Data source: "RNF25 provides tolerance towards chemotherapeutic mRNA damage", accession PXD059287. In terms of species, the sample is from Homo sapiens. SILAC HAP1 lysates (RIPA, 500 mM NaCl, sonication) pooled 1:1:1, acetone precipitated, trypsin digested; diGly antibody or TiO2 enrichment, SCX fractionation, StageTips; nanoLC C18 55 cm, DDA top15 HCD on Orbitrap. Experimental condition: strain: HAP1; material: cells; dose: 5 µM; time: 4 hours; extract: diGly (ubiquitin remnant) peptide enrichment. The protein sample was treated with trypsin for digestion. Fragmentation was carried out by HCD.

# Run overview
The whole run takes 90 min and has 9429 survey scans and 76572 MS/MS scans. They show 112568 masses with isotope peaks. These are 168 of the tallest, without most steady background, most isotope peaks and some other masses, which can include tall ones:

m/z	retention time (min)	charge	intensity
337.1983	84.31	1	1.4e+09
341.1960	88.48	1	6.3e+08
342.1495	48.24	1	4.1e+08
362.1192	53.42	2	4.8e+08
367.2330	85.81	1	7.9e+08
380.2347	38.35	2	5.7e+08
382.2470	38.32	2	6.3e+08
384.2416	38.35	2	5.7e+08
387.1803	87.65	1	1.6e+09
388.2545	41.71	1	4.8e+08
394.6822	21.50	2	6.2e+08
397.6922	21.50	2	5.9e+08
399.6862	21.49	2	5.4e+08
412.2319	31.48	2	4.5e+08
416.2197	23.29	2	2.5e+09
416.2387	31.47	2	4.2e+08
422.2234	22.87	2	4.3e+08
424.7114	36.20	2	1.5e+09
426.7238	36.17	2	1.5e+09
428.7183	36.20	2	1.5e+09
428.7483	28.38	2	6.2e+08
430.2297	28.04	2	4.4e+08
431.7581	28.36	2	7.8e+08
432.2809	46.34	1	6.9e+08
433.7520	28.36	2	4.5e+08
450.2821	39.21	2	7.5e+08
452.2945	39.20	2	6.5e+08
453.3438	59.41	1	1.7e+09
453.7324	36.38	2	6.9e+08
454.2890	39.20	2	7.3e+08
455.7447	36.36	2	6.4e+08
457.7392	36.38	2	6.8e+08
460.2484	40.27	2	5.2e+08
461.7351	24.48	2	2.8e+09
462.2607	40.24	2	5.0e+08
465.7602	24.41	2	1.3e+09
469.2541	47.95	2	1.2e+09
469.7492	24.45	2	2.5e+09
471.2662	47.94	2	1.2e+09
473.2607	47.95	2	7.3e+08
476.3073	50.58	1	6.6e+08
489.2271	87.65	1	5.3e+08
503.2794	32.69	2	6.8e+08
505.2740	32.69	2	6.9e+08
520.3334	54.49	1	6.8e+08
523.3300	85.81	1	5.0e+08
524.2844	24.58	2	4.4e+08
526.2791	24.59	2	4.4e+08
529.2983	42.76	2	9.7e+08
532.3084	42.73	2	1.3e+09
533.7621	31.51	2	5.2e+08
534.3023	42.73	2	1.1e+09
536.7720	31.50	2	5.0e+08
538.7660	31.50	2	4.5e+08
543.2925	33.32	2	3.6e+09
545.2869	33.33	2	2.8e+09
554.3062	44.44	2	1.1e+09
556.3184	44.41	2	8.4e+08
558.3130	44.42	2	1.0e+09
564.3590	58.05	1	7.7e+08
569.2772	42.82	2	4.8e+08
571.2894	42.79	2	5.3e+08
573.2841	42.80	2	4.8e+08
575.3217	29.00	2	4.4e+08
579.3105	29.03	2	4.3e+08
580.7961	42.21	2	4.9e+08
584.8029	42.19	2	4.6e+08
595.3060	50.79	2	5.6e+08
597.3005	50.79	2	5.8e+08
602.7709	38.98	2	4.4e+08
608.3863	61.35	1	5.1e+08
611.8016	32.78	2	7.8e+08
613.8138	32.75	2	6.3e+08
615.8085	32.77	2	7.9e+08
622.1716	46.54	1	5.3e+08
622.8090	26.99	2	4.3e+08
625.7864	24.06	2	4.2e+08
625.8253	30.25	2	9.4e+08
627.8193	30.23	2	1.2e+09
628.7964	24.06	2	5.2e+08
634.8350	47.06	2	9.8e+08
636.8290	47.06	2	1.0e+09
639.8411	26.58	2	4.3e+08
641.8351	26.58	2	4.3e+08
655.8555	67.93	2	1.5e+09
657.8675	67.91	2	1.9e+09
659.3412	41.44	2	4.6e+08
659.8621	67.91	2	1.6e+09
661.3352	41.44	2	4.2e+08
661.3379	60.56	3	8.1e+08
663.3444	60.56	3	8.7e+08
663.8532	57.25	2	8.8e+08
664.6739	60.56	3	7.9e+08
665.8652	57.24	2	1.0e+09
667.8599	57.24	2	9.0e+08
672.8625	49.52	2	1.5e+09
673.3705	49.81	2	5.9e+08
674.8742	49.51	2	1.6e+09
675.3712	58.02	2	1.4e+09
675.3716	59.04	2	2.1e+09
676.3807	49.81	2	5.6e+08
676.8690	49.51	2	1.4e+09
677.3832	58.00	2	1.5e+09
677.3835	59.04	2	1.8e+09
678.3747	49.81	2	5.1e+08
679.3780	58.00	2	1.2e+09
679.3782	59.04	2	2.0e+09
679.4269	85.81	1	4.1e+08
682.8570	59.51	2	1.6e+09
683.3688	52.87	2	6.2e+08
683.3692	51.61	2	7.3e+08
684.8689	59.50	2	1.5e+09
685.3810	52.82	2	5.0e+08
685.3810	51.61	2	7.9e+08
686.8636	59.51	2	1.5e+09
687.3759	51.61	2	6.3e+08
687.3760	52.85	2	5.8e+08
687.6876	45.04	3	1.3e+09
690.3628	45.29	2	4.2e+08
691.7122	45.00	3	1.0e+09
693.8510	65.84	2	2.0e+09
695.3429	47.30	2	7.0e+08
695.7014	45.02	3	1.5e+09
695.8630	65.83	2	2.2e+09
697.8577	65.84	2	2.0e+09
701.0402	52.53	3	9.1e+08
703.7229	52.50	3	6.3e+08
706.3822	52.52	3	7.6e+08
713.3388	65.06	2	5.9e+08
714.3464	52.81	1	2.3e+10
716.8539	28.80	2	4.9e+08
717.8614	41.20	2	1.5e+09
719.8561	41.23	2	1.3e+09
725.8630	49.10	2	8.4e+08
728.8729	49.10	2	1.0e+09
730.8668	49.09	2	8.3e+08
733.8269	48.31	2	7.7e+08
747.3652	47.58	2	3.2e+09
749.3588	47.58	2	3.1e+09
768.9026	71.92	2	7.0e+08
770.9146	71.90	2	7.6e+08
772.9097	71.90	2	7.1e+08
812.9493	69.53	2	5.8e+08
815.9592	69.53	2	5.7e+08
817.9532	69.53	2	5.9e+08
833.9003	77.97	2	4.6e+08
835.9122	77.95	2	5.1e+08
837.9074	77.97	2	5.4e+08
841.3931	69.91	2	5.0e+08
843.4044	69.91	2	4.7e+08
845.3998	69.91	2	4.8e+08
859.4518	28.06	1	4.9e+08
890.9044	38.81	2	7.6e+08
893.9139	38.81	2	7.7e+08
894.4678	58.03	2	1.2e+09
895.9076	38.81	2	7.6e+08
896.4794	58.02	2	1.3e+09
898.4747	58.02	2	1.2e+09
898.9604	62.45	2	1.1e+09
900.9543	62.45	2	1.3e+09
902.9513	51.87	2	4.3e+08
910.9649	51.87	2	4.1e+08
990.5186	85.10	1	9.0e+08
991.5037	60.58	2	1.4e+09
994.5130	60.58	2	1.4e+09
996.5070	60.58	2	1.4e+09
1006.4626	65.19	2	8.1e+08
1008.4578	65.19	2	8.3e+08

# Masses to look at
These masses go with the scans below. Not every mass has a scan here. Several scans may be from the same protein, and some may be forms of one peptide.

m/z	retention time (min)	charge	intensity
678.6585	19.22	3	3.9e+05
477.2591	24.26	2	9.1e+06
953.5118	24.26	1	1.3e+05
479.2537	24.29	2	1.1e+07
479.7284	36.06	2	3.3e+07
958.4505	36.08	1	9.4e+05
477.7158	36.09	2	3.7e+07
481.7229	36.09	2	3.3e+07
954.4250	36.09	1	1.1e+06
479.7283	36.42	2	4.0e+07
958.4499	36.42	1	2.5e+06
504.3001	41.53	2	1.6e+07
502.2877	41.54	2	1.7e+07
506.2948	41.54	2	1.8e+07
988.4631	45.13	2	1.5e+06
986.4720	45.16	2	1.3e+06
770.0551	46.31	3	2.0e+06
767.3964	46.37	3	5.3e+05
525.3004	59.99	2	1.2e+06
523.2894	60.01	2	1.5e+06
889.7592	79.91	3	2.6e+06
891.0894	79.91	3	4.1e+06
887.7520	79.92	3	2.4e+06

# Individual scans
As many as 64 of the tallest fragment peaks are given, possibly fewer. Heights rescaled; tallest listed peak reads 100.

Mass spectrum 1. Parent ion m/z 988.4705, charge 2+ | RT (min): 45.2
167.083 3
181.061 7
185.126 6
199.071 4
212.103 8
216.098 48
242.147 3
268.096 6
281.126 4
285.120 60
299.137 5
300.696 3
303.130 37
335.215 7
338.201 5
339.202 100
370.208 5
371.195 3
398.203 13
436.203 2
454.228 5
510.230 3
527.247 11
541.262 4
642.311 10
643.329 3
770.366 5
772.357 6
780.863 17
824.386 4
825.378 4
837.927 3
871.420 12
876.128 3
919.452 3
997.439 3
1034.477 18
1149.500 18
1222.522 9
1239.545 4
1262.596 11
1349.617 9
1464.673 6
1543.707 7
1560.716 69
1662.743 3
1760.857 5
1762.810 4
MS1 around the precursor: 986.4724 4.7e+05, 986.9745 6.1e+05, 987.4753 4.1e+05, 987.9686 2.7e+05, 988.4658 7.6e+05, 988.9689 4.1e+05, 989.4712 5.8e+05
Labelled peaks: 185.126 (y1) | 242.147 (y2) | 339.202 (y3) | 454.228 (y4) | 541.262 (y5) | 642.311 (y6) | 770.366 (y7) | 871.420 (y8) | 1034.477 (y9) | 1149.500 (y10) | 1262.596 (y11) | 1349.617 (y12) | 1560.716 (y14) | 780.863 (y14^2) | 1760.857 (y16) | 216.098 (b2) | 303.130 (b3) | 1543.707 (y14-NH3) | 772.357 (y14-NH3^2) | 199.071 (b2-NH3) | 285.120 (b3-H2O) | 398.203 (b4-H2O) | 212.103 (int PN) | 281.126 (int PNS-H2O) | 299.137 (int PNS) | 527.247 (int PNSLD)
Likeliest peptide: SQSLPNSLDYTQTSDPGR[Label:13C(6)15N(4)]
ID confidence: very strong
Protein: Regulator of microtubule dynamics protein 3 (RMDN3, Q96TC7)

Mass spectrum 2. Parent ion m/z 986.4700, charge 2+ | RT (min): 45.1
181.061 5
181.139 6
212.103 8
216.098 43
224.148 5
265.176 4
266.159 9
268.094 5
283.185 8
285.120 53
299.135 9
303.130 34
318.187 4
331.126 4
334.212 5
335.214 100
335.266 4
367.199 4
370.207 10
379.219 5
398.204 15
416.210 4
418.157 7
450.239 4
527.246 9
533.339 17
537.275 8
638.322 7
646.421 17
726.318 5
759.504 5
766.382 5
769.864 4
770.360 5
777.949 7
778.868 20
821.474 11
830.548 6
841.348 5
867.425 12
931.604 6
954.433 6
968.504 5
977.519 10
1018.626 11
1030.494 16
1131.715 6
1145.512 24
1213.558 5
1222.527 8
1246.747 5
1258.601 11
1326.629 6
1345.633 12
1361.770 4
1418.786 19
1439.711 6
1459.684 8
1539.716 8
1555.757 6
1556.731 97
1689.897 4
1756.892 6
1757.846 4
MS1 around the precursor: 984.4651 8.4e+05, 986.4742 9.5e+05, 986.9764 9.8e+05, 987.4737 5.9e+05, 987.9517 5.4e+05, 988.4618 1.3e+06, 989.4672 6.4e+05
Compared with scan 1, the neutral mass is about 4.00 Da lighter. Recurring here: scan 1's b2 and b3. Shifted by that mass: scan 1's y4 to 450.239, y6 to 638.322, y7 to 766.382, y8 to 867.425, y9 to 1030.494.
Labelled peaks: 181.139 (y1) | 335.214 (y3) | 450.239 (y4) | 537.275 (y5) | 638.322 (y6) | 766.382 (y7) | 867.425 (y8) | 1030.494 (y9) | 1145.512 (y10) | 1258.601 (y11) | 1345.633 (y12) | 1459.684 (y13) | 1556.731 (y14) | 778.868 (y14^2) | 216.098 (b2) | 303.130 (b3) | 416.210 (b4) | 318.187 (y3-NH3) | 1539.716 (y14-NH3) | 769.864 (y14-H2O^2) | 770.360 (y14-NH3^2) | 285.120 (b3-H2O) | 398.204 (b4-H2O) | 212.103 (int PN) | 299.135 (int PNS) | 527.246 (int PNSLD)
Likeliest peptide: SQSLPNSLDYTQTSDPGR[Label:13C(6)]
ID confidence: very strong
Protein: Regulator of microtubule dynamics protein 3 (RMDN3, Q96TC7)

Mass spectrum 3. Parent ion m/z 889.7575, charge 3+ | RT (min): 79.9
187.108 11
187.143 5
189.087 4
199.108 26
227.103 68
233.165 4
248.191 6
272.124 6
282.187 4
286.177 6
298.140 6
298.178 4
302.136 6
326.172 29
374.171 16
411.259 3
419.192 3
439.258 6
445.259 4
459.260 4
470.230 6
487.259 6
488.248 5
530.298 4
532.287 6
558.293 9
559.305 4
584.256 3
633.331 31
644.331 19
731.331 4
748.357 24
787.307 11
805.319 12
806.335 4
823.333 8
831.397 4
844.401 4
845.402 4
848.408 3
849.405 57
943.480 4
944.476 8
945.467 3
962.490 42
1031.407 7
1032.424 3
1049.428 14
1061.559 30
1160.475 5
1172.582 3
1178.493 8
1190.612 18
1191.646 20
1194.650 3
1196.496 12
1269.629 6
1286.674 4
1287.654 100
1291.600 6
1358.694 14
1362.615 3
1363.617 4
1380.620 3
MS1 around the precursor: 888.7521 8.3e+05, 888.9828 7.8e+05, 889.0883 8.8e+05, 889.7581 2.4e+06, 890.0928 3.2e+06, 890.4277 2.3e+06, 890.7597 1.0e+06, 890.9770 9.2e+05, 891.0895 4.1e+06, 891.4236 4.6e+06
Labelled peaks: 282.187 (y2) | 532.287 (y4) | 633.331 (y5) | 748.357 (y6) | 849.405 (y7) | 962.490 (y8) | 1061.559 (y9) | 1190.612 (y10) | 1287.654 (y11) | 644.331 (y11^2) | 1358.694 (y12) | 189.087 (b2) | 823.333 (b7) | 1049.428 (b9) | 1196.496 (b10) | 1380.620 (b12) | 731.331 (y6-NH3) | 831.397 (y7-H2O) | 944.476 (y8-H2O) | 945.467 (y8-NH3) | 1172.582 (y10-H2O) | 272.124 (b3-H2O) | 419.192 (b4-H2O) | 805.319 (b7-H2O) | 1031.407 (b9-H2O) | 1178.493 (b10-H2O) | 1362.615 (b12-H2O) | 199.108 (int TP) | 227.103 (int PE) | 298.140 (int APE) | 326.172 (int PEV) | 374.171 (int PEF) | 439.258 (int PEVL) | 487.259 (int PEFL) | 558.293 (int PEFLA) | 1363.617 (b12-H2O 13C)
Likeliest peptide: TSTFC[+125.0477]GTPEFLAPEVLTDTSYTR[+6.0201]
ID confidence: strong
Protein: Serine/threonine-protein kinase N1 (PKN1, Q16512)

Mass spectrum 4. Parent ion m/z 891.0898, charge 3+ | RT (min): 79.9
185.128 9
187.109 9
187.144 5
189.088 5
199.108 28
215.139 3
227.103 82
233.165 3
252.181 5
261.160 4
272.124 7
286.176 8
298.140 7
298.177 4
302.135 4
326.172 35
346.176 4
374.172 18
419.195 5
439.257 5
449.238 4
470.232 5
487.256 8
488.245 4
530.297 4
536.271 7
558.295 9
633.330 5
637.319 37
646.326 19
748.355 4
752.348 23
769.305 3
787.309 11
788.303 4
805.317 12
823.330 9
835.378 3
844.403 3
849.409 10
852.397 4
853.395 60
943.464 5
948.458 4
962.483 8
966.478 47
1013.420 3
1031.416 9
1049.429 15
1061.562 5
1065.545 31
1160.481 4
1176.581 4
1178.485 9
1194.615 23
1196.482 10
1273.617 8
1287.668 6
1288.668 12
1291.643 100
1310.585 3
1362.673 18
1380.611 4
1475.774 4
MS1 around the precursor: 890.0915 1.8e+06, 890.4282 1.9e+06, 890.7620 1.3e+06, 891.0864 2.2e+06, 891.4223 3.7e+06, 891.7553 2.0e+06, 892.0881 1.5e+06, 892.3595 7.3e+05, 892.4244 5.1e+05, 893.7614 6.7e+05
Relative to scan 3, this peptide measures about 4.00 Da heavier. The peaks in common include scan 3's b2, b7, b9, b10 and b12. Moved by the same mass: that scan's y2 to 286.176, y4 to 536.271, y5 to 637.319, y6 to 752.348, y7 to 853.395.
Labelled peaks: 185.128 (y1) | 286.176 (y2) | 449.238 (y3) | 536.271 (y4) | 637.319 (y5) | 752.348 (y6) | 853.395 (y7) | 966.478 (y8) | 1065.545 (y9) | 1291.643 (y11) | 646.326 (y11^2) | 1362.673 (y12) | 1475.774 (y13) | 189.088 (b2) | 823.330 (b7) | 1049.429 (b9) | 1196.482 (b10) | 1380.611 (b12) | 835.378 (y7-H2O) | 948.458 (y8-H2O) | 1176.581 (y10-H2O) | 272.124 (b3-H2O) | 419.195 (b4-H2O) | 805.317 (b7-H2O) | 1031.416 (b9-H2O) | 1178.485 (b10-H2O) | 187.144 (int LT-CO) | 199.108 (int TP) | 215.139 (int LT) | 227.103 (int PE) | 233.165 (int FL-CO) | 261.160 (int FL) | 298.140 (int APE) | 326.172 (int PEV) | 374.172 (int PEF) | 439.257 (int PEVL) | 487.256 (int PEFL) | 558.295 (int PEFLA)
Likeliest peptide: TSTFC[+125.0477]GTPEFLAPEVLTDTSYTR[+10.0083]
ID confidence: strong
Protein: Serine/threonine-protein kinase N1 (PKN1, Q16512)

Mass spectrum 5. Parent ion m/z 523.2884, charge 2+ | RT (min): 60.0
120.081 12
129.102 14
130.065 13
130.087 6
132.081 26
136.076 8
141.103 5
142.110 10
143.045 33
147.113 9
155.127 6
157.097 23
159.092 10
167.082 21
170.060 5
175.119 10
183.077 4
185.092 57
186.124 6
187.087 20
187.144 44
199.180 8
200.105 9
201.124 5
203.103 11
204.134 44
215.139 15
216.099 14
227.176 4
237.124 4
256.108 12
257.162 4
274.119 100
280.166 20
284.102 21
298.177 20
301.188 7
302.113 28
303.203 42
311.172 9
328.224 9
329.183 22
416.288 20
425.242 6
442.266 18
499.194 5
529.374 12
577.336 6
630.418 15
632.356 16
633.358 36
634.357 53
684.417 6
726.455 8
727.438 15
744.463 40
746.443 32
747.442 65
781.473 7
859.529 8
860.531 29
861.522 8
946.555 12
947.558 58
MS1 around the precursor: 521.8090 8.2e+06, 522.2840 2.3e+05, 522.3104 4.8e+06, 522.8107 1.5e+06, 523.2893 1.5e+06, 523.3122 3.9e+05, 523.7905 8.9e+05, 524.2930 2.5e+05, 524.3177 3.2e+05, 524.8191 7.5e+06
Labelled peaks: 147.113 (y1) | 204.134 (y2) | 303.203 (y3) | 416.288 (y4) | 529.374 (y5) | 630.418 (y6) | 744.463 (y7) | 302.113 (b2) | 129.102 (y1-H2O) | 130.087 (y1-NH3) | 186.124 (y2-H2O) | 726.455 (y7-H2O) | 727.438 (y7-NH3) | 284.102 (b2-H2O) | 499.194 (b4-H2O) | 274.119 (a2) | 311.172 (int NTL-H2O) | 328.224 (int TLI) | 329.183 (int NTL) | 442.266 (int NTLI) | 159.092 (immonium W)
Likeliest peptide: DWNTLIVGK
ID confidence: very strong
Protein: Protein arginine N-methyltransferase 5 (PRMT5, O14744)

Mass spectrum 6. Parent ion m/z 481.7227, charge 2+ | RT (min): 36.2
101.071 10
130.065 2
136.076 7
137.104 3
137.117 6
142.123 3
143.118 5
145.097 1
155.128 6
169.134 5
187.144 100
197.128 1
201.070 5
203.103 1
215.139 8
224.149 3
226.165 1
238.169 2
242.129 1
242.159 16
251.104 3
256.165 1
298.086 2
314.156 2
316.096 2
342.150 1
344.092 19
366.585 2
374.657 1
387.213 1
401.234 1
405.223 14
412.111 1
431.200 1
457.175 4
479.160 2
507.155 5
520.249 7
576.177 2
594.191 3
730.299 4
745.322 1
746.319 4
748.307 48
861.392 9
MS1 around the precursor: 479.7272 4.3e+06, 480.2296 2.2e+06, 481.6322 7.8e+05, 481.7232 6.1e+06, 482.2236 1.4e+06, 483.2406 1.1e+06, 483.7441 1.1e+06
Labelled peaks: 155.128 (y1) | 242.159 (y2) | 405.223 (y3) | 520.249 (y4) | 748.307 (y5) | 374.657 (y5^2) | 861.392 (y6) | 431.200 (y6^2) | 215.139 (b2) | 137.117 (y1-H2O) | 224.149 (y2-H2O) | 387.213 (y3-H2O) | 730.299 (y5-H2O) | 197.128 (b2-H2O) | 187.144 (a2) | 251.104 (int YS) | 314.156 (int LC[+125.0477]-CO) | 316.096 (int C[+125.0477]D-CO) | 342.150 (int LC[+125.0477]) | 344.092 (int C[+125.0477]D) | 457.175 (int LC[+125.0477]D) | 507.155 (int C[+125.0477]DY) | 594.191 (int C[+125.0477]DYS) | 136.076 (immonium Y)
Likeliest peptide: TLC[+125.0477]DYSK[+8.0142]
ID confidence: strong
Protein: Protein arginine N-methyltransferase 5 (PRMT5, O14744)

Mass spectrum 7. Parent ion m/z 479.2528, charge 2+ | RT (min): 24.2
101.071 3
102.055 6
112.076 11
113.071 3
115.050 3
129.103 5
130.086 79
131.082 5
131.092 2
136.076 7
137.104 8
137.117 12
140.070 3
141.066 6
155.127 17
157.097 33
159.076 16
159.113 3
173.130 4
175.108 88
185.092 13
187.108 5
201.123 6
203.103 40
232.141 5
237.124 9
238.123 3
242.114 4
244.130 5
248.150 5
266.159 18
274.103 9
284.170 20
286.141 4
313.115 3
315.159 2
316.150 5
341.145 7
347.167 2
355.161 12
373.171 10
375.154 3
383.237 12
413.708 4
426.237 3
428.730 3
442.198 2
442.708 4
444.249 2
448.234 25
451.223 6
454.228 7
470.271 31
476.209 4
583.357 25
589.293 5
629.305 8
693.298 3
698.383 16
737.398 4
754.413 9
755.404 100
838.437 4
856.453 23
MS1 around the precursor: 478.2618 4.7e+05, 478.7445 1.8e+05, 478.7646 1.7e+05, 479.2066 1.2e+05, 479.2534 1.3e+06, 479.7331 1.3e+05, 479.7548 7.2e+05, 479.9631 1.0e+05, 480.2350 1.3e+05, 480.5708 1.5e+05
Labelled peaks: 155.127 (y1) | 284.170 (y2) | 383.237 (y3) | 470.271 (y4) | 583.357 (y5) | 698.383 (y6) | 755.404 (y7) | 856.453 (y8) | 428.730 (y8^2) | 203.103 (b2) | 375.154 (b4) | 137.117 (y1-H2O) | 266.159 (y2-H2O) | 737.398 (y7-H2O) | 838.437 (y8-H2O) | 185.092 (b2-H2O) | 242.114 (b3-H2O) | 175.108 (a2) | 131.082 (int TG-CO) | 141.066 (int TG-H2O) | 159.076 (int TG) | 159.113 (int SV-CO) | 173.130 (int IS-CO) | 187.108 (int SV) | 201.123 (int IS) | 274.103 (int TGD) | 286.141 (int GDI) | 316.150 (int DIS) | 373.171 (int GDIS) | 102.055 (immonium E)
Likeliest peptide: TTGDISVEK[Label:13C(6)15N(2)]
ID confidence: very strong
Protein: Serine/threonine-protein kinase N1 (PKN1, Q16512)

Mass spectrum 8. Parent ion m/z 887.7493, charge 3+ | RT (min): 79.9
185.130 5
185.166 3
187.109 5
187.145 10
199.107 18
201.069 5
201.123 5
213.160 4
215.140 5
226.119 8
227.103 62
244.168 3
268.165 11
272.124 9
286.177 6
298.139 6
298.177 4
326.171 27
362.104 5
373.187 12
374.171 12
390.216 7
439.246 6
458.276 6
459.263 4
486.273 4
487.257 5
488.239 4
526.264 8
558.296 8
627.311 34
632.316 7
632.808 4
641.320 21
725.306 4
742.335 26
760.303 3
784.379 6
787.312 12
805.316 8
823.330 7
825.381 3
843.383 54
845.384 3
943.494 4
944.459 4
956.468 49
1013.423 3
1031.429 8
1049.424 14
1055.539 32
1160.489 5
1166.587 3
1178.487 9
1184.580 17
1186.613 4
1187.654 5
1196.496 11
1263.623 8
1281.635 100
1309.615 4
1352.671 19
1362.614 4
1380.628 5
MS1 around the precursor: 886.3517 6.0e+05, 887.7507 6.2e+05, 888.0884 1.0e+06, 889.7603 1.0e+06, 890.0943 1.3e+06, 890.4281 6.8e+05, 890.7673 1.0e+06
Compared with scan 3, this peptide measures about 6.02 Da lighter. Recurring here: that scan's b7, b9, b10 and b12. Shifted by that mass: scan 3's y4 to 526.264, y5 to 627.311, y6 to 742.335, y7 to 843.383, y8 to 956.468.
Labelled peaks: 526.264 (y4) | 627.311 (y5) | 742.335 (y6) | 843.383 (y7) | 956.468 (y8) | 1055.539 (y9) | 1184.580 (y10) | 1281.635 (y11) | 641.320 (y11^2) | 1352.671 (y12) | 823.330 (b7) | 1049.424 (b9) | 1196.496 (b10) | 1380.628 (b12) | 725.306 (y6-NH3) | 825.381 (y7-H2O) | 1263.623 (y11-H2O) | 632.316 (y11-H2O^2) | 632.808 (y11-NH3^2) | 272.124 (b3-H2O) | 805.316 (b7-H2O) | 1178.487 (b10-H2O) | 1362.614 (b12-H2O) | 185.130 (int LA) | 185.166 (int VL-CO) | 187.145 (int LT-CO) | 199.107 (int TP) | 213.160 (int VL) | 215.140 (int LT) | 227.103 (int PE) | 298.139 (int APE) | 326.171 (int PEV) | 374.171 (int PEF) | 487.257 (int PEFL) | 558.296 (int PEFLA)
Likeliest peptide: TSTFC[+125.0477]GTPEFLAPEVLTDTSYTR
ID confidence: strong
Protein: Serine/threonine-protein kinase N1 (PKN1, Q16512)

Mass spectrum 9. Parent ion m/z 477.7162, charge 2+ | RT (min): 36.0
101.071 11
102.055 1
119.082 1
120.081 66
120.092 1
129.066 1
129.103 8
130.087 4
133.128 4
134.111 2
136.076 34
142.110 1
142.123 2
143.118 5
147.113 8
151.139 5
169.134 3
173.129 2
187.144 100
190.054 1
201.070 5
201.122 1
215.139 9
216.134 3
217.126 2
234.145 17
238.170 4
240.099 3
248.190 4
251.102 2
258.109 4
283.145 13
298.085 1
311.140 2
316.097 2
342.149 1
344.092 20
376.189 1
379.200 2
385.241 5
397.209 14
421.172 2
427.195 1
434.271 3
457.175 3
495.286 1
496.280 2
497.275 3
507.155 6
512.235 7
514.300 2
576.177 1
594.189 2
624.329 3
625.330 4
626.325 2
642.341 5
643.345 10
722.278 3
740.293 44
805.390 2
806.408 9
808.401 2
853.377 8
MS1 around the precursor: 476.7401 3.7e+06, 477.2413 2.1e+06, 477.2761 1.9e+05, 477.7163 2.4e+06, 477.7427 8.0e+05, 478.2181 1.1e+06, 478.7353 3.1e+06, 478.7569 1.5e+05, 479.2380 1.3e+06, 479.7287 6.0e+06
Relative to scan 6, the neutral mass is about 8.01 Da lighter. The peaks in common include scan 6's b2. Moved by the same mass: that scan's y1 to 147.113, y2 to 234.145, y3 to 397.209, y4 to 512.235, y5 to 740.293.
Labelled peaks: 147.113 (y1) | 234.145 (y2) | 397.209 (y3) | 512.235 (y4) | 740.293 (y5) | 853.377 (y6) | 427.195 (y6^2) | 215.139 (b2) | 129.103 (y1-H2O) | 130.087 (y1-NH3) | 216.134 (y2-H2O) | 379.200 (y3-H2O) | 722.278 (y5-H2O) | 187.144 (a2) | 251.102 (int YS) | 316.097 (int C[+125.0477]D-CO) | 342.149 (int LC[+125.0477]) | 344.092 (int C[+125.0477]D) | 457.175 (int LC[+125.0477]D) | 507.155 (int C[+125.0477]DY) | 594.189 (int C[+125.0477]DYS) | 136.076 (immonium Y)
Likeliest peptide: TLC[+125.0477]DYSK
ID confidence: strong
Protein: Protein arginine N-methyltransferase 5 (PRMT5, O14744)

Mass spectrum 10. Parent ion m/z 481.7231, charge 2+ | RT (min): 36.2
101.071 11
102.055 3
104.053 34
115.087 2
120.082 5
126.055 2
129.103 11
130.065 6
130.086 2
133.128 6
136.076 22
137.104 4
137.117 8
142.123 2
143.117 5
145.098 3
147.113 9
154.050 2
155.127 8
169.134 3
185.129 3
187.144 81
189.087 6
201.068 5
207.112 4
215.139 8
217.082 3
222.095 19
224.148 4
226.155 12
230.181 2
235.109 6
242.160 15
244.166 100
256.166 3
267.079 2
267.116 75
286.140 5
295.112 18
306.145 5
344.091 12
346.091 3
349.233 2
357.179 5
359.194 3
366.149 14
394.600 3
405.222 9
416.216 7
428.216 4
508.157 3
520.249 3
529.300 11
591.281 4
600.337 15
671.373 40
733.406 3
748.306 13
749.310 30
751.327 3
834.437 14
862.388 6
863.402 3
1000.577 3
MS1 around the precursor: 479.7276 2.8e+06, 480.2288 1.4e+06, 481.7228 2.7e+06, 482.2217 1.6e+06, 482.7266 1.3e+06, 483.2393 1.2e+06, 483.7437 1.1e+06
The same precursor as scan 6 and at about the same time. Recurring here: scan 6's b2, y1, y2, y3, y4 and y5.
Labelled peaks: 155.127 (y1) | 242.160 (y2) | 405.222 (y3) | 520.249 (y4) | 748.306 (y5) | 215.139 (b2) | 137.117 (y1-H2O) | 224.148 (y2-H2O) | 187.144 (a2) | 136.076 (immonium Y)
Likeliest peptide: TLC[+125.0477]DYSK[+8.0142]
ID confidence: strong
Protein: Protein arginine N-methyltransferase 5 (PRMT5, O14744)

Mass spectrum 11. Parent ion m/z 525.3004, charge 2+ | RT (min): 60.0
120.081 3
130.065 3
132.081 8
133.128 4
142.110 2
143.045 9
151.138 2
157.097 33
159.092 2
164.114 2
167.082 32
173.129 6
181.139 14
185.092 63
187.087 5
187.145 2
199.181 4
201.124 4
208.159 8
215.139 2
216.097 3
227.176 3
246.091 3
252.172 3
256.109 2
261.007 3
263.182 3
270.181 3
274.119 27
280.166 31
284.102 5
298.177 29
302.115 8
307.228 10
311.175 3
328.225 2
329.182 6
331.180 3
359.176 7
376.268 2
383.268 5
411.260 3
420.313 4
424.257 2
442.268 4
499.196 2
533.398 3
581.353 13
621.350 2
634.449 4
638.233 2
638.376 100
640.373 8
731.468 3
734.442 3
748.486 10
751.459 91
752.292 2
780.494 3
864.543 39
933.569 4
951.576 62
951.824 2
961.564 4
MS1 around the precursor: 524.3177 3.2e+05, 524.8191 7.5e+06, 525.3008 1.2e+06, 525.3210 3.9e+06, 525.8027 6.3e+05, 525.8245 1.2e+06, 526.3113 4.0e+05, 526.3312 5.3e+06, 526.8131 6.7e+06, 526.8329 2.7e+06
Against scan 5, the neutral mass is about 4.02 Da heavier. Shared peaks include that scan's b2. Moved by the same mass: that scan's y1 to 151.138, y2 to 208.159, y3 to 307.228, y4 to 420.313, y5 to 533.398.
Labelled peaks: 151.138 (y1) | 208.159 (y2) | 307.228 (y3) | 420.313 (y4) | 533.398 (y5) | 634.449 (y6) | 748.486 (y7) | 302.115 (b2) | 133.128 (y1-H2O) | 731.468 (y7-NH3) | 284.102 (b2-H2O) | 499.196 (b4-H2O) | 274.119 (a2) | 159.092 (immonium W)
Likeliest peptide: DWNTLIVGK[Label:2H(4)]
ID confidence: strong
Protein: Protein arginine N-methyltransferase 5 (PRMT5, O14744)

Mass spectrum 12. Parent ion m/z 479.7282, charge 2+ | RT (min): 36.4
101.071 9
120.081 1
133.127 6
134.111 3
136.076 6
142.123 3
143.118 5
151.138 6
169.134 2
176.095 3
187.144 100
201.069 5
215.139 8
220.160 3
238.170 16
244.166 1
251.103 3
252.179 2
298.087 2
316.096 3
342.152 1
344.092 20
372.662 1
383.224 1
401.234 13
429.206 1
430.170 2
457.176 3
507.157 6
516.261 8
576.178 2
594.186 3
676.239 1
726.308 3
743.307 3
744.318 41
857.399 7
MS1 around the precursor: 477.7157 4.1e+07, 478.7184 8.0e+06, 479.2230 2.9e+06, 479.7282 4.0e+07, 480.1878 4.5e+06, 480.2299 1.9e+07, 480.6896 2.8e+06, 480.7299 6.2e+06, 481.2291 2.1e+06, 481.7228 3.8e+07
Relative to scan 9, the neutral mass is about 4.02 Da heavier. Recurring here: that scan's b2. Shifted by that mass: scan 9's y1 to 151.138, y2 to 238.170, y3 to 401.234, y4 to 516.261, y5 to 744.318.
Labelled peaks: 151.138 (y1) | 238.170 (y2) | 401.234 (y3) | 516.261 (y4) | 744.318 (y5) | 372.662 (y5^2) | 857.399 (y6) | 429.206 (y6^2) | 215.139 (b2) | 133.127 (y1-H2O) | 134.111 (y1-NH3) | 220.160 (y2-H2O) | 383.224 (y3-H2O) | 726.308 (y5-H2O) | 187.144 (a2) | 251.103 (int YS) | 316.096 (int C[+125.0477]D-CO) | 344.092 (int C[+125.0477]D) | 457.176 (int LC[+125.0477]D) | 507.157 (int C[+125.0477]DY) | 594.186 (int C[+125.0477]DYS) | 136.076 (immonium Y)
Likeliest peptide: TLC[+125.0477]DYSK[+4.0251]
ID confidence: strong
Protein: Protein arginine N-methyltransferase 5 (PRMT5, O14744)

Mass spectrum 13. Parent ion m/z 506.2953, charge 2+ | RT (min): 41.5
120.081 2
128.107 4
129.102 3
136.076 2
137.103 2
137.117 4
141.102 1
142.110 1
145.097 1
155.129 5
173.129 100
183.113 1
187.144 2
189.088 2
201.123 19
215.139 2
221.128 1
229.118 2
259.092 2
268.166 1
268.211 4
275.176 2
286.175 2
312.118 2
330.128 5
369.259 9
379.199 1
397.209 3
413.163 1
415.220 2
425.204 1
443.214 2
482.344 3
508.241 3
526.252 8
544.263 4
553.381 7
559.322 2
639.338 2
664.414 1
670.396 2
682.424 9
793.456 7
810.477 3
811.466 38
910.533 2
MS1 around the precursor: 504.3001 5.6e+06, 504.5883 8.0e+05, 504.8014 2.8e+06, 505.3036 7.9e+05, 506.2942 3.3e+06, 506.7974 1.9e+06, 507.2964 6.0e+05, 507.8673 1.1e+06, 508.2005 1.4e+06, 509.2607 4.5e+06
Labelled peaks: 155.129 (y1) | 268.211 (y2) | 369.259 (y3) | 482.344 (y4) | 553.381 (y5) | 682.424 (y6) | 811.466 (y7) | 910.533 (y8) | 201.123 (b2) | 137.117 (y1-H2O) | 664.414 (y6-H2O) | 793.456 (y7-H2O) | 183.113 (b2-H2O) | 173.129 (a2) | 187.144 (int LT-CO) | 215.139 (int LT) | 229.118 (int VE) | 259.092 (int EE) | 268.166 (int ALT-H2O) | 286.175 (int ALT) | 312.118 (int EEA-H2O) | 330.128 (int EEA) | 415.220 (int EALT) | 443.214 (int EEAL)
Likeliest peptide: TVEEALTIK[Label:13C(6)15N(2)]
ID confidence: very strong
Protein: Iron-sulfur cluster assembly enzyme ISCU (ISCU, Q9H1K1)

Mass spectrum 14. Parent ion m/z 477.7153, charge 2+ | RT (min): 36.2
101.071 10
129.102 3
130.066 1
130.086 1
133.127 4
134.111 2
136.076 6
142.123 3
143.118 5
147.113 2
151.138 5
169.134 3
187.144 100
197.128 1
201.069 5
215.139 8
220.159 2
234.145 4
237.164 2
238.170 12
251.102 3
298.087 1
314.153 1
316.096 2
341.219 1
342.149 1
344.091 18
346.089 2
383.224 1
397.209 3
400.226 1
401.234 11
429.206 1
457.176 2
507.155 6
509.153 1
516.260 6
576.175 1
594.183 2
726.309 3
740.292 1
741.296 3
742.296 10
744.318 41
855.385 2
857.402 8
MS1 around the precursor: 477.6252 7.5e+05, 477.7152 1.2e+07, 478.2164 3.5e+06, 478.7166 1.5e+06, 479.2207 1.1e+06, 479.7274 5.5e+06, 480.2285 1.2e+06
The same precursor as scan 9 and at about the same time. Shared peaks include that scan's b2, y1, y2, y3 and y5.
Labelled peaks: 147.113 (y1) | 234.145 (y2) | 397.209 (y3) | 740.292 (y5) | 215.139 (b2) | 129.102 (y1-H2O) | 130.086 (y1-NH3) | 197.128 (b2-H2O) | 187.144 (a2) | 251.102 (int YS) | 314.153 (int LC[+125.0477]-CO) | 316.096 (int C[+125.0477]D-CO) | 342.149 (int LC[+125.0477]) | 344.091 (int C[+125.0477]D) | 457.176 (int LC[+125.0477]D) | 507.155 (int C[+125.0477]DY) | 136.076 (immonium Y)
Likeliest peptide: TLC[+125.0477]DYSK
ID confidence: strong
Protein: Protein arginine N-methyltransferase 5 (PRMT5, O14744)

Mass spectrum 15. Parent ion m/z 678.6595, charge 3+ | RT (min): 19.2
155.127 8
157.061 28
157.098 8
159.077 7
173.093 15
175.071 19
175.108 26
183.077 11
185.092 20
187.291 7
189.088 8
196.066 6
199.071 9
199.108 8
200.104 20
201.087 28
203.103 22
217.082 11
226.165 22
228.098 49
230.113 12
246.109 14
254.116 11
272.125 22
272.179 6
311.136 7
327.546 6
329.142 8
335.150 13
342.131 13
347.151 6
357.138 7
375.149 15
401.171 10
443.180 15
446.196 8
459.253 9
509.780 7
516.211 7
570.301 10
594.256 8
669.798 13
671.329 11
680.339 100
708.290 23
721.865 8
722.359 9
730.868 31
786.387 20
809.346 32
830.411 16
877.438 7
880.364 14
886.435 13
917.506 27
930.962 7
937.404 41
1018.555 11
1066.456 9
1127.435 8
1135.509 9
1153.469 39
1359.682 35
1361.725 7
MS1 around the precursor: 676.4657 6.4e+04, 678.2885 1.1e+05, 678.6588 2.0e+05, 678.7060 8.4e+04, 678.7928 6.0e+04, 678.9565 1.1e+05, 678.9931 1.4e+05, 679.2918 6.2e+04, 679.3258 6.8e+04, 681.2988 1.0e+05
Labelled peaks: 155.127 (y1) | 226.165 (y2) | 570.301 (y6) | 917.506 (y9) | 459.253 (y9^2) | 1018.555 (y10) | 509.780 (y10^2) | 1359.682 (y13) | 680.339 (y13^2) | 730.868 (y14^2) | 830.411 (y16^2) | 175.071 (b2) | 246.109 (b3) | 375.149 (b4) | 446.196 (b5) | 671.329 (y13-H2O^2) | 721.865 (y14-H2O^2) | 722.359 (y14-NH3^2) | 786.387 (y15-NH3^2) | 886.435 (y17-NH3^2) | 157.061 (b2-H2O) | 228.098 (b3-H2O) | 357.138 (b4-H2O) | 159.077 (int SA) | 173.093 (int AE-CO) | 183.077 (int AE-H2O) | 189.088 (int DT-CO) | 199.071 (int DT-H2O) | 199.108 (int TP) | 200.104 (int AQ) | 201.087 (int AE) | 217.082 (int DT) | 230.113 (int QT) | 254.116 (int AEA-H2O) | 272.125 (int AEA) | 342.131 (int PED) | 443.180 (int TPED)
Likeliest peptide: SSAEAQTPEDTPNK[Label:13C(6)15N(2)]SGAEAK[Label:13C(6)15N(2)]
ID confidence: very strong
Protein: Trans-Golgi network integral membrane protein 2 (TGOLN2, O43493)

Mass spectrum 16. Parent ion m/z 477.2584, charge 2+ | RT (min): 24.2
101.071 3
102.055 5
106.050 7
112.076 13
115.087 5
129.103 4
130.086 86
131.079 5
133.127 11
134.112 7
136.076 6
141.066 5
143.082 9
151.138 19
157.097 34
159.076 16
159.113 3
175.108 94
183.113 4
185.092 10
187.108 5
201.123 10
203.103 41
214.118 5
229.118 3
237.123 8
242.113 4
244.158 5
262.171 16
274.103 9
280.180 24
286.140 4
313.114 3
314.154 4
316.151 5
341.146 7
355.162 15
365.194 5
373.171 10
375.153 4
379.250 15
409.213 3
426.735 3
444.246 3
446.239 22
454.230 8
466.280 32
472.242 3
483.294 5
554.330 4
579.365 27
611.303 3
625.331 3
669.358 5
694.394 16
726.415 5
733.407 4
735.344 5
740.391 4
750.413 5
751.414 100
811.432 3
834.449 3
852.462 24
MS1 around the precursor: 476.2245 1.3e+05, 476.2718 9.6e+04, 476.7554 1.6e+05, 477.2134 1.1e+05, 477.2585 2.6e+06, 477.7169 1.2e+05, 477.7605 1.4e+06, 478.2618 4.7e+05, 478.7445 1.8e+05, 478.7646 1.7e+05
Compared with scan 7, this peptide measures about 3.99 Da lighter. The peaks in common include that scan's b2 and b4. Moved by the same mass: scan 7's y1 to 151.138, y2 to 280.180, y3 to 379.250, y4 to 466.280, y5 to 579.365.
Labelled peaks: 151.138 (y1) | 280.180 (y2) | 379.250 (y3) | 466.280 (y4) | 579.365 (y5) | 694.394 (y6) | 751.414 (y7) | 852.462 (y8) | 426.735 (y8^2) | 203.103 (b2) | 375.153 (b4) | 133.127 (y1-H2O) | 134.112 (y1-NH3) | 262.171 (y2-H2O) | 733.407 (y7-H2O) | 834.449 (y8-H2O) | 185.092 (b2-H2O) | 242.113 (b3-H2O) | 175.108 (a2) | 141.066 (int TG-H2O) | 159.076 (int TG) | 159.113 (int SV-CO) | 183.113 (int IS-H2O) | 187.108 (int SV) | 201.123 (int IS) | 229.118 (int DI) | 274.103 (int TGD) | 286.140 (int GDI) | 316.151 (int DIS) | 373.171 (int GDIS) | 102.055 (immonium E)
Likeliest peptide: TTGDISVEK[Label:2H(4)]
ID confidence: very strong
Protein: Serine/threonine-protein kinase N1 (PKN1, Q16512)

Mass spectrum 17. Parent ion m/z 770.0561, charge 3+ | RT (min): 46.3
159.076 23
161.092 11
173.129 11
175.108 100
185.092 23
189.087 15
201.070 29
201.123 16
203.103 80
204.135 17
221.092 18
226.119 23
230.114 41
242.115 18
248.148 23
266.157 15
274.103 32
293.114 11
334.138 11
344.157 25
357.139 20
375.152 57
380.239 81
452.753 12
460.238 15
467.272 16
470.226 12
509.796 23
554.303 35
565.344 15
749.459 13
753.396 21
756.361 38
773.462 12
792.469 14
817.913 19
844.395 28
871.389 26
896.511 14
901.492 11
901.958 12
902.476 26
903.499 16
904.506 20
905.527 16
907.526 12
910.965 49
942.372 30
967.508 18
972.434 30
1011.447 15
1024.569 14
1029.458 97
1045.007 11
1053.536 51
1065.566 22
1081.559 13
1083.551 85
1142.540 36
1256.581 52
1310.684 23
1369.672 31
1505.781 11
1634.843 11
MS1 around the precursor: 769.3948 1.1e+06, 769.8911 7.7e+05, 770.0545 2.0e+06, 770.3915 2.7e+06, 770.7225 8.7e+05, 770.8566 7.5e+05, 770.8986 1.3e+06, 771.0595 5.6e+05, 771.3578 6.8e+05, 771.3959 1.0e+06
Compared with scan 7, this peptide measures about 1350.66 Da heavier. Recurring here: that scan's b2 and b4. Moved by the same mass: scan 7's y1 to 1505.781 (y14 here).
Labelled peaks: 380.239 (y3) | 467.272 (y4) | 554.303 (y5) | 756.361 (y7) | 871.389 (y8) | 972.434 (y9) | 1029.458 (y10) | 1142.540 (y11) | 1256.581 (y12) | 1369.672 (y13) | 1505.781 (y14) | 753.396 (y14^2) | 817.913 (y15^2) | 910.965 (y17^2) | 967.508 (y18^2) | 1053.536 (y20^2) | 203.103 (b2) | 375.152 (b4) | 266.157 (y2-NH3) | 1011.447 (y10-H2O) | 901.958 (y17-H2O^2) | 185.092 (b2-H2O) | 242.115 (b3-H2O) | 357.139 (b4-H2O) | 470.226 (b5-H2O) | 175.108 (a2) | 159.076 (int TG) | 173.129 (int IS-CO) | 201.123 (int IS) | 226.119 (int PQ) | 274.103 (int TGD)
Likeliest peptide: TTGDISVEK[Label:13C(6)15N(2)]LNLGTDSDSSPQK[Label:13C(6)15N(2)]
ID confidence: very strong
Protein: Serine/threonine-protein kinase N1 (PKN1, Q16512)

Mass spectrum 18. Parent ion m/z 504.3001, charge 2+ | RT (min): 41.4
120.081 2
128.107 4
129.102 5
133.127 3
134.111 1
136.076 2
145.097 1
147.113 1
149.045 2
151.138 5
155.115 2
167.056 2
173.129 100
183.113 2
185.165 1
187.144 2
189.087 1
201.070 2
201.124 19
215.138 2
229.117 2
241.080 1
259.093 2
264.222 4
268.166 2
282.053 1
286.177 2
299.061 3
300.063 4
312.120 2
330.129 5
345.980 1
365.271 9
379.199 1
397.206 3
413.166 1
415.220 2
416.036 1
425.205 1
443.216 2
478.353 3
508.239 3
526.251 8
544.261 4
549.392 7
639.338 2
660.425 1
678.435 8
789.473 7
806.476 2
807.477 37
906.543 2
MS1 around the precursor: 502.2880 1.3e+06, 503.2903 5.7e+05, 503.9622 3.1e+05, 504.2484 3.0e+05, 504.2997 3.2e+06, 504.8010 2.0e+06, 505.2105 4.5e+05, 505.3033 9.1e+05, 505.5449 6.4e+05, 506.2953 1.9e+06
Relative to scan 13, this peptide measures about 3.99 Da lighter. Recurring here: scan 13's b2. Shifted by that mass: scan 13's y1 to 151.138, y2 to 264.222, y3 to 365.271, y4 to 478.353, y5 to 549.392.
Labelled peaks: 151.138 (y1) | 264.222 (y2) | 365.271 (y3) | 478.353 (y4) | 549.392 (y5) | 678.435 (y6) | 807.477 (y7) | 906.543 (y8) | 201.124 (b2) | 133.127 (y1-H2O) | 134.111 (y1-NH3) | 660.425 (y6-H2O) | 789.473 (y7-H2O) | 183.113 (b2-H2O) | 173.129 (a2) | 187.144 (int LT-CO) | 215.138 (int LT) | 229.117 (int VE) | 241.080 (int EE-H2O) | 259.093 (int EE) | 268.166 (int ALT-H2O) | 286.177 (int ALT) | 312.120 (int EEA-H2O) | 330.129 (int EEA) | 415.220 (int EALT) | 443.216 (int EEAL)
Likeliest peptide: TVEEALTIK[Label:2H(4)]
ID confidence: very strong
Protein: Iron-sulfur cluster assembly enzyme ISCU (ISCU, Q9H1K1)

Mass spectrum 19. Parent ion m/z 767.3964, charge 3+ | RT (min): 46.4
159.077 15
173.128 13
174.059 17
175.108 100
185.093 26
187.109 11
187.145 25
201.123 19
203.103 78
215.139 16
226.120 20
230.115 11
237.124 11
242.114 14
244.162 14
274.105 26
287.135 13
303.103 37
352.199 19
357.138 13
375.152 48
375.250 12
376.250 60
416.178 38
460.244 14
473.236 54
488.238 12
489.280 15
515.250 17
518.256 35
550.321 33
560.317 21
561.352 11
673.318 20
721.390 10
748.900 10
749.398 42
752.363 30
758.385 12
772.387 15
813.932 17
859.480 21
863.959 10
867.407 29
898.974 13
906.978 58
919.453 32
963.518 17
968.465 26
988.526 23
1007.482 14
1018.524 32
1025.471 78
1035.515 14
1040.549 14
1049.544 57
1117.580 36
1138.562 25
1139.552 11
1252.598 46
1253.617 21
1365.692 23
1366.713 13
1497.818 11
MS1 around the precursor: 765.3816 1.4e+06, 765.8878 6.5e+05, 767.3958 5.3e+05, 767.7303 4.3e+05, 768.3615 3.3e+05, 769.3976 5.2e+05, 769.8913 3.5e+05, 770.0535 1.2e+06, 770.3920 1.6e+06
Relative to scan 16, the neutral mass is about 1346.67 Da heavier. Shared peaks include that scan's b2 and b4. Shifted by that mass: scan 16's y1 to 1497.818 (y14 here).
Labelled peaks: 376.250 (y3) | 550.321 (y5) | 752.363 (y7) | 867.407 (y8) | 968.465 (y9) | 1025.471 (y10) | 1138.562 (y11) | 1252.598 (y12) | 1365.692 (y13) | 1497.818 (y14) | 749.398 (y14^2) | 813.932 (y15^2) | 906.978 (y17^2) | 963.518 (y18^2) | 1049.544 (y20^2) | 203.103 (b2) | 375.152 (b4) | 488.238 (b5) | 919.453 (b18^2) | 1040.549 (y20-H2O^2) | 185.093 (b2-H2O) | 242.114 (b3-H2O) | 357.138 (b4-H2O) | 175.108 (a2) | 460.244 (a5) | 159.077 (int TG) | 173.128 (int IS-CO) | 187.109 (int SV) | 201.123 (int IS) | 226.120 (int PQ) | 274.105 (int TGD)
Likeliest peptide: TTGDISVEK[Label:2H(4)]LNLGTDSDSSPQK[Label:2H(4)]
ID confidence: very strong
Protein: Serine/threonine-protein kinase N1 (PKN1, Q16512)

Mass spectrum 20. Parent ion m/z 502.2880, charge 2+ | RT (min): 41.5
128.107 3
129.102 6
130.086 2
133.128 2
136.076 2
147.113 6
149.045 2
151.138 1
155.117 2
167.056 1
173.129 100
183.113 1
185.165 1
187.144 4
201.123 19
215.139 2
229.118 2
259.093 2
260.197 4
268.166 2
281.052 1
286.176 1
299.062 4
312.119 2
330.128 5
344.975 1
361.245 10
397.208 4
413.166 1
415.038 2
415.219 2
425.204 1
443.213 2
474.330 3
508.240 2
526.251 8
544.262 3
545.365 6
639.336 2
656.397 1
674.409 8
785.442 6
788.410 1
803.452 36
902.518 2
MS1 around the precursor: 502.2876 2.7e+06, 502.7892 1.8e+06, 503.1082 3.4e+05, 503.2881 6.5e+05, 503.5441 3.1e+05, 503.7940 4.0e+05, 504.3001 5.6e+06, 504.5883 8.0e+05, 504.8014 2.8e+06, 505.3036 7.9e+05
Relative to scan 18, the neutral mass is about 4.02 Da lighter. Recurring here: that scan's b2. Moved by the same mass: scan 18's y1 to 147.113, y2 to 260.197, y3 to 361.245, y4 to 474.330, y5 to 545.365.
Labelled peaks: 147.113 (y1) | 260.197 (y2) | 361.245 (y3) | 474.330 (y4) | 545.365 (y5) | 674.409 (y6) | 803.452 (y7) | 902.518 (y8) | 201.123 (b2) | 129.102 (y1-H2O) | 130.086 (y1-NH3) | 656.397 (y6-H2O) | 785.442 (y7-H2O) | 183.113 (b2-H2O) | 173.129 (a2) | 187.144 (int LT-CO) | 215.139 (int LT) | 229.118 (int VE) | 259.093 (int EE) | 268.166 (int ALT-H2O) | 286.176 (int ALT) | 312.119 (int EEA-H2O) | 330.128 (int EEA) | 415.219 (int EALT) | 443.213 (int EEAL)
Likeliest peptide: TVEEALTIK
ID confidence: very strong
Protein: Iron-sulfur cluster assembly enzyme ISCU (ISCU, Q9H1K1)

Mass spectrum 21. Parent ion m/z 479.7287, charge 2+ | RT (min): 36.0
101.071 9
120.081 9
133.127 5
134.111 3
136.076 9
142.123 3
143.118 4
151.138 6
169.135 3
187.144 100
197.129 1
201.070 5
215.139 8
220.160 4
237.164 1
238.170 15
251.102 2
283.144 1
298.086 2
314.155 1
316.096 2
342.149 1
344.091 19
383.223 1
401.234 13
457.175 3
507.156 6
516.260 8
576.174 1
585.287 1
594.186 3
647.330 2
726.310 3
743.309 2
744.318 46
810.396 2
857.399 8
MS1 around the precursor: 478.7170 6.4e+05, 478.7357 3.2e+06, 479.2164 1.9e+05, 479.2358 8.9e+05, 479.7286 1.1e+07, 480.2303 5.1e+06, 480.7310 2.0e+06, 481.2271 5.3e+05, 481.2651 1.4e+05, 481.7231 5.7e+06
The same precursor as scan 12 and at about the same time. Shared peaks include that scan's b2, y1, y2, y3, y4, y5 and y6.
Labelled peaks: 151.138 (y1) | 238.170 (y2) | 401.234 (y3) | 516.260 (y4) | 744.318 (y5) | 857.399 (y6) | 215.139 (b2) | 133.127 (y1-H2O) | 134.111 (y1-NH3) | 220.160 (y2-H2O) | 383.223 (y3-H2O) | 726.310 (y5-H2O) | 197.129 (b2-H2O) | 187.144 (a2) | 251.102 (int YS) | 314.155 (int LC[+125.0477]-CO) | 316.096 (int C[+125.0477]D-CO) | 342.149 (int LC[+125.0477]) | 344.091 (int C[+125.0477]D) | 457.175 (int LC[+125.0477]D) | 507.156 (int C[+125.0477]DY) | 594.186 (int C[+125.0477]DYS) | 136.076 (immonium Y)
Likeliest peptide: TLC[+125.0477]DYSK[+4.0251]
ID confidence: strong
Protein: Protein arginine N-methyltransferase 5 (PRMT5, O14744)

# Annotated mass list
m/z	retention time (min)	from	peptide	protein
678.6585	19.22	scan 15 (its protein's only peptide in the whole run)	SSAEAQTPEDTPNK[Label:13C(6)15N(2)]SGAEAK[Label:13C(6)15N(2)]	TGOLN2 (rests on one peptide)
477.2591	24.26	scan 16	TTGDISVEK[Label:2H(4)]	PKN1
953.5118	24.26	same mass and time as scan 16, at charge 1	TTGDISVEK[Label:2H(4)]	PKN1
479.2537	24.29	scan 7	TTGDISVEK[Label:13C(6)15N(2)]	PKN1
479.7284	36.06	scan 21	TLC[+125.0477]DYSK[+4.0251]	PRMT5
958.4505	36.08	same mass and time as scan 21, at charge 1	TLC[+125.0477]DYSK[+4.0251]	PRMT5
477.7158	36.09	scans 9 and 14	TLC[+125.0477]DYSK	PRMT5
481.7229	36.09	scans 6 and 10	TLC[+125.0477]DYSK[+8.0142]	PRMT5
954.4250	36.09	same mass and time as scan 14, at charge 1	TLC[+125.0477]DYSK	PRMT5
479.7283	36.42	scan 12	TLC[+125.0477]DYSK[+4.0251]	PRMT5
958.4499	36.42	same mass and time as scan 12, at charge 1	TLC[+125.0477]DYSK[+4.0251]	PRMT5
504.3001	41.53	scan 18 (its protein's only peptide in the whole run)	TVEEALTIK[Label:2H(4)]	ISCU (rests on one peptide)
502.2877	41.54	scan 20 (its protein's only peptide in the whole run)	TVEEALTIK	ISCU (rests on one peptide)
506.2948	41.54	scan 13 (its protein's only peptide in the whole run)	TVEEALTIK[Label:13C(6)15N(2)]	ISCU (rests on one peptide)
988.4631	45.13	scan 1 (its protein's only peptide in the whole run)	SQSLPNSLDYTQTSDPGR[Label:13C(6)15N(4)]	RMDN3 (rests on one peptide)
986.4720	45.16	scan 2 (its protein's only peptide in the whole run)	SQSLPNSLDYTQTSDPGR[Label:13C(6)]	RMDN3 (rests on one peptide)
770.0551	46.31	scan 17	TTGDISVEK[Label:13C(6)15N(2)]LNLGTDSDSSPQK[Label:13C(6)15N(2)]	PKN1
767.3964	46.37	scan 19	TTGDISVEK[Label:2H(4)]LNLGTDSDSSPQK[Label:2H(4)]	PKN1
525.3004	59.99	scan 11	DWNTLIVGK[Label:2H(4)]	PRMT5
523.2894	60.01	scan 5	DWNTLIVGK	PRMT5
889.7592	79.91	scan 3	TSTFC[+125.0477]GTPEFLAPEVLTDTSYTR[+6.0201]	PKN1
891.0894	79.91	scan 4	TSTFC[+125.0477]GTPEFLAPEVLTDTSYTR[+10.0083]	PKN1
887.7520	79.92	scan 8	TSTFC[+125.0477]GTPEFLAPEVLTDTSYTR	PKN1

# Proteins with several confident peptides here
- Scans 3, 4, 7, 8, 16, 17 and 19: 3 peptides of Serine/threonine-protein kinase N1 (PKN1, Q16512). These scans cover residues 544-565 and 772-794 of its 942 residues.
- Scans 5, 6, 9, 10, 11, 12, 14 and 21: 2 peptides of Protein arginine N-methyltransferase 5 (PRMT5, O14744). These scans cover residues 77-85 and 194-200 of its 637 residues.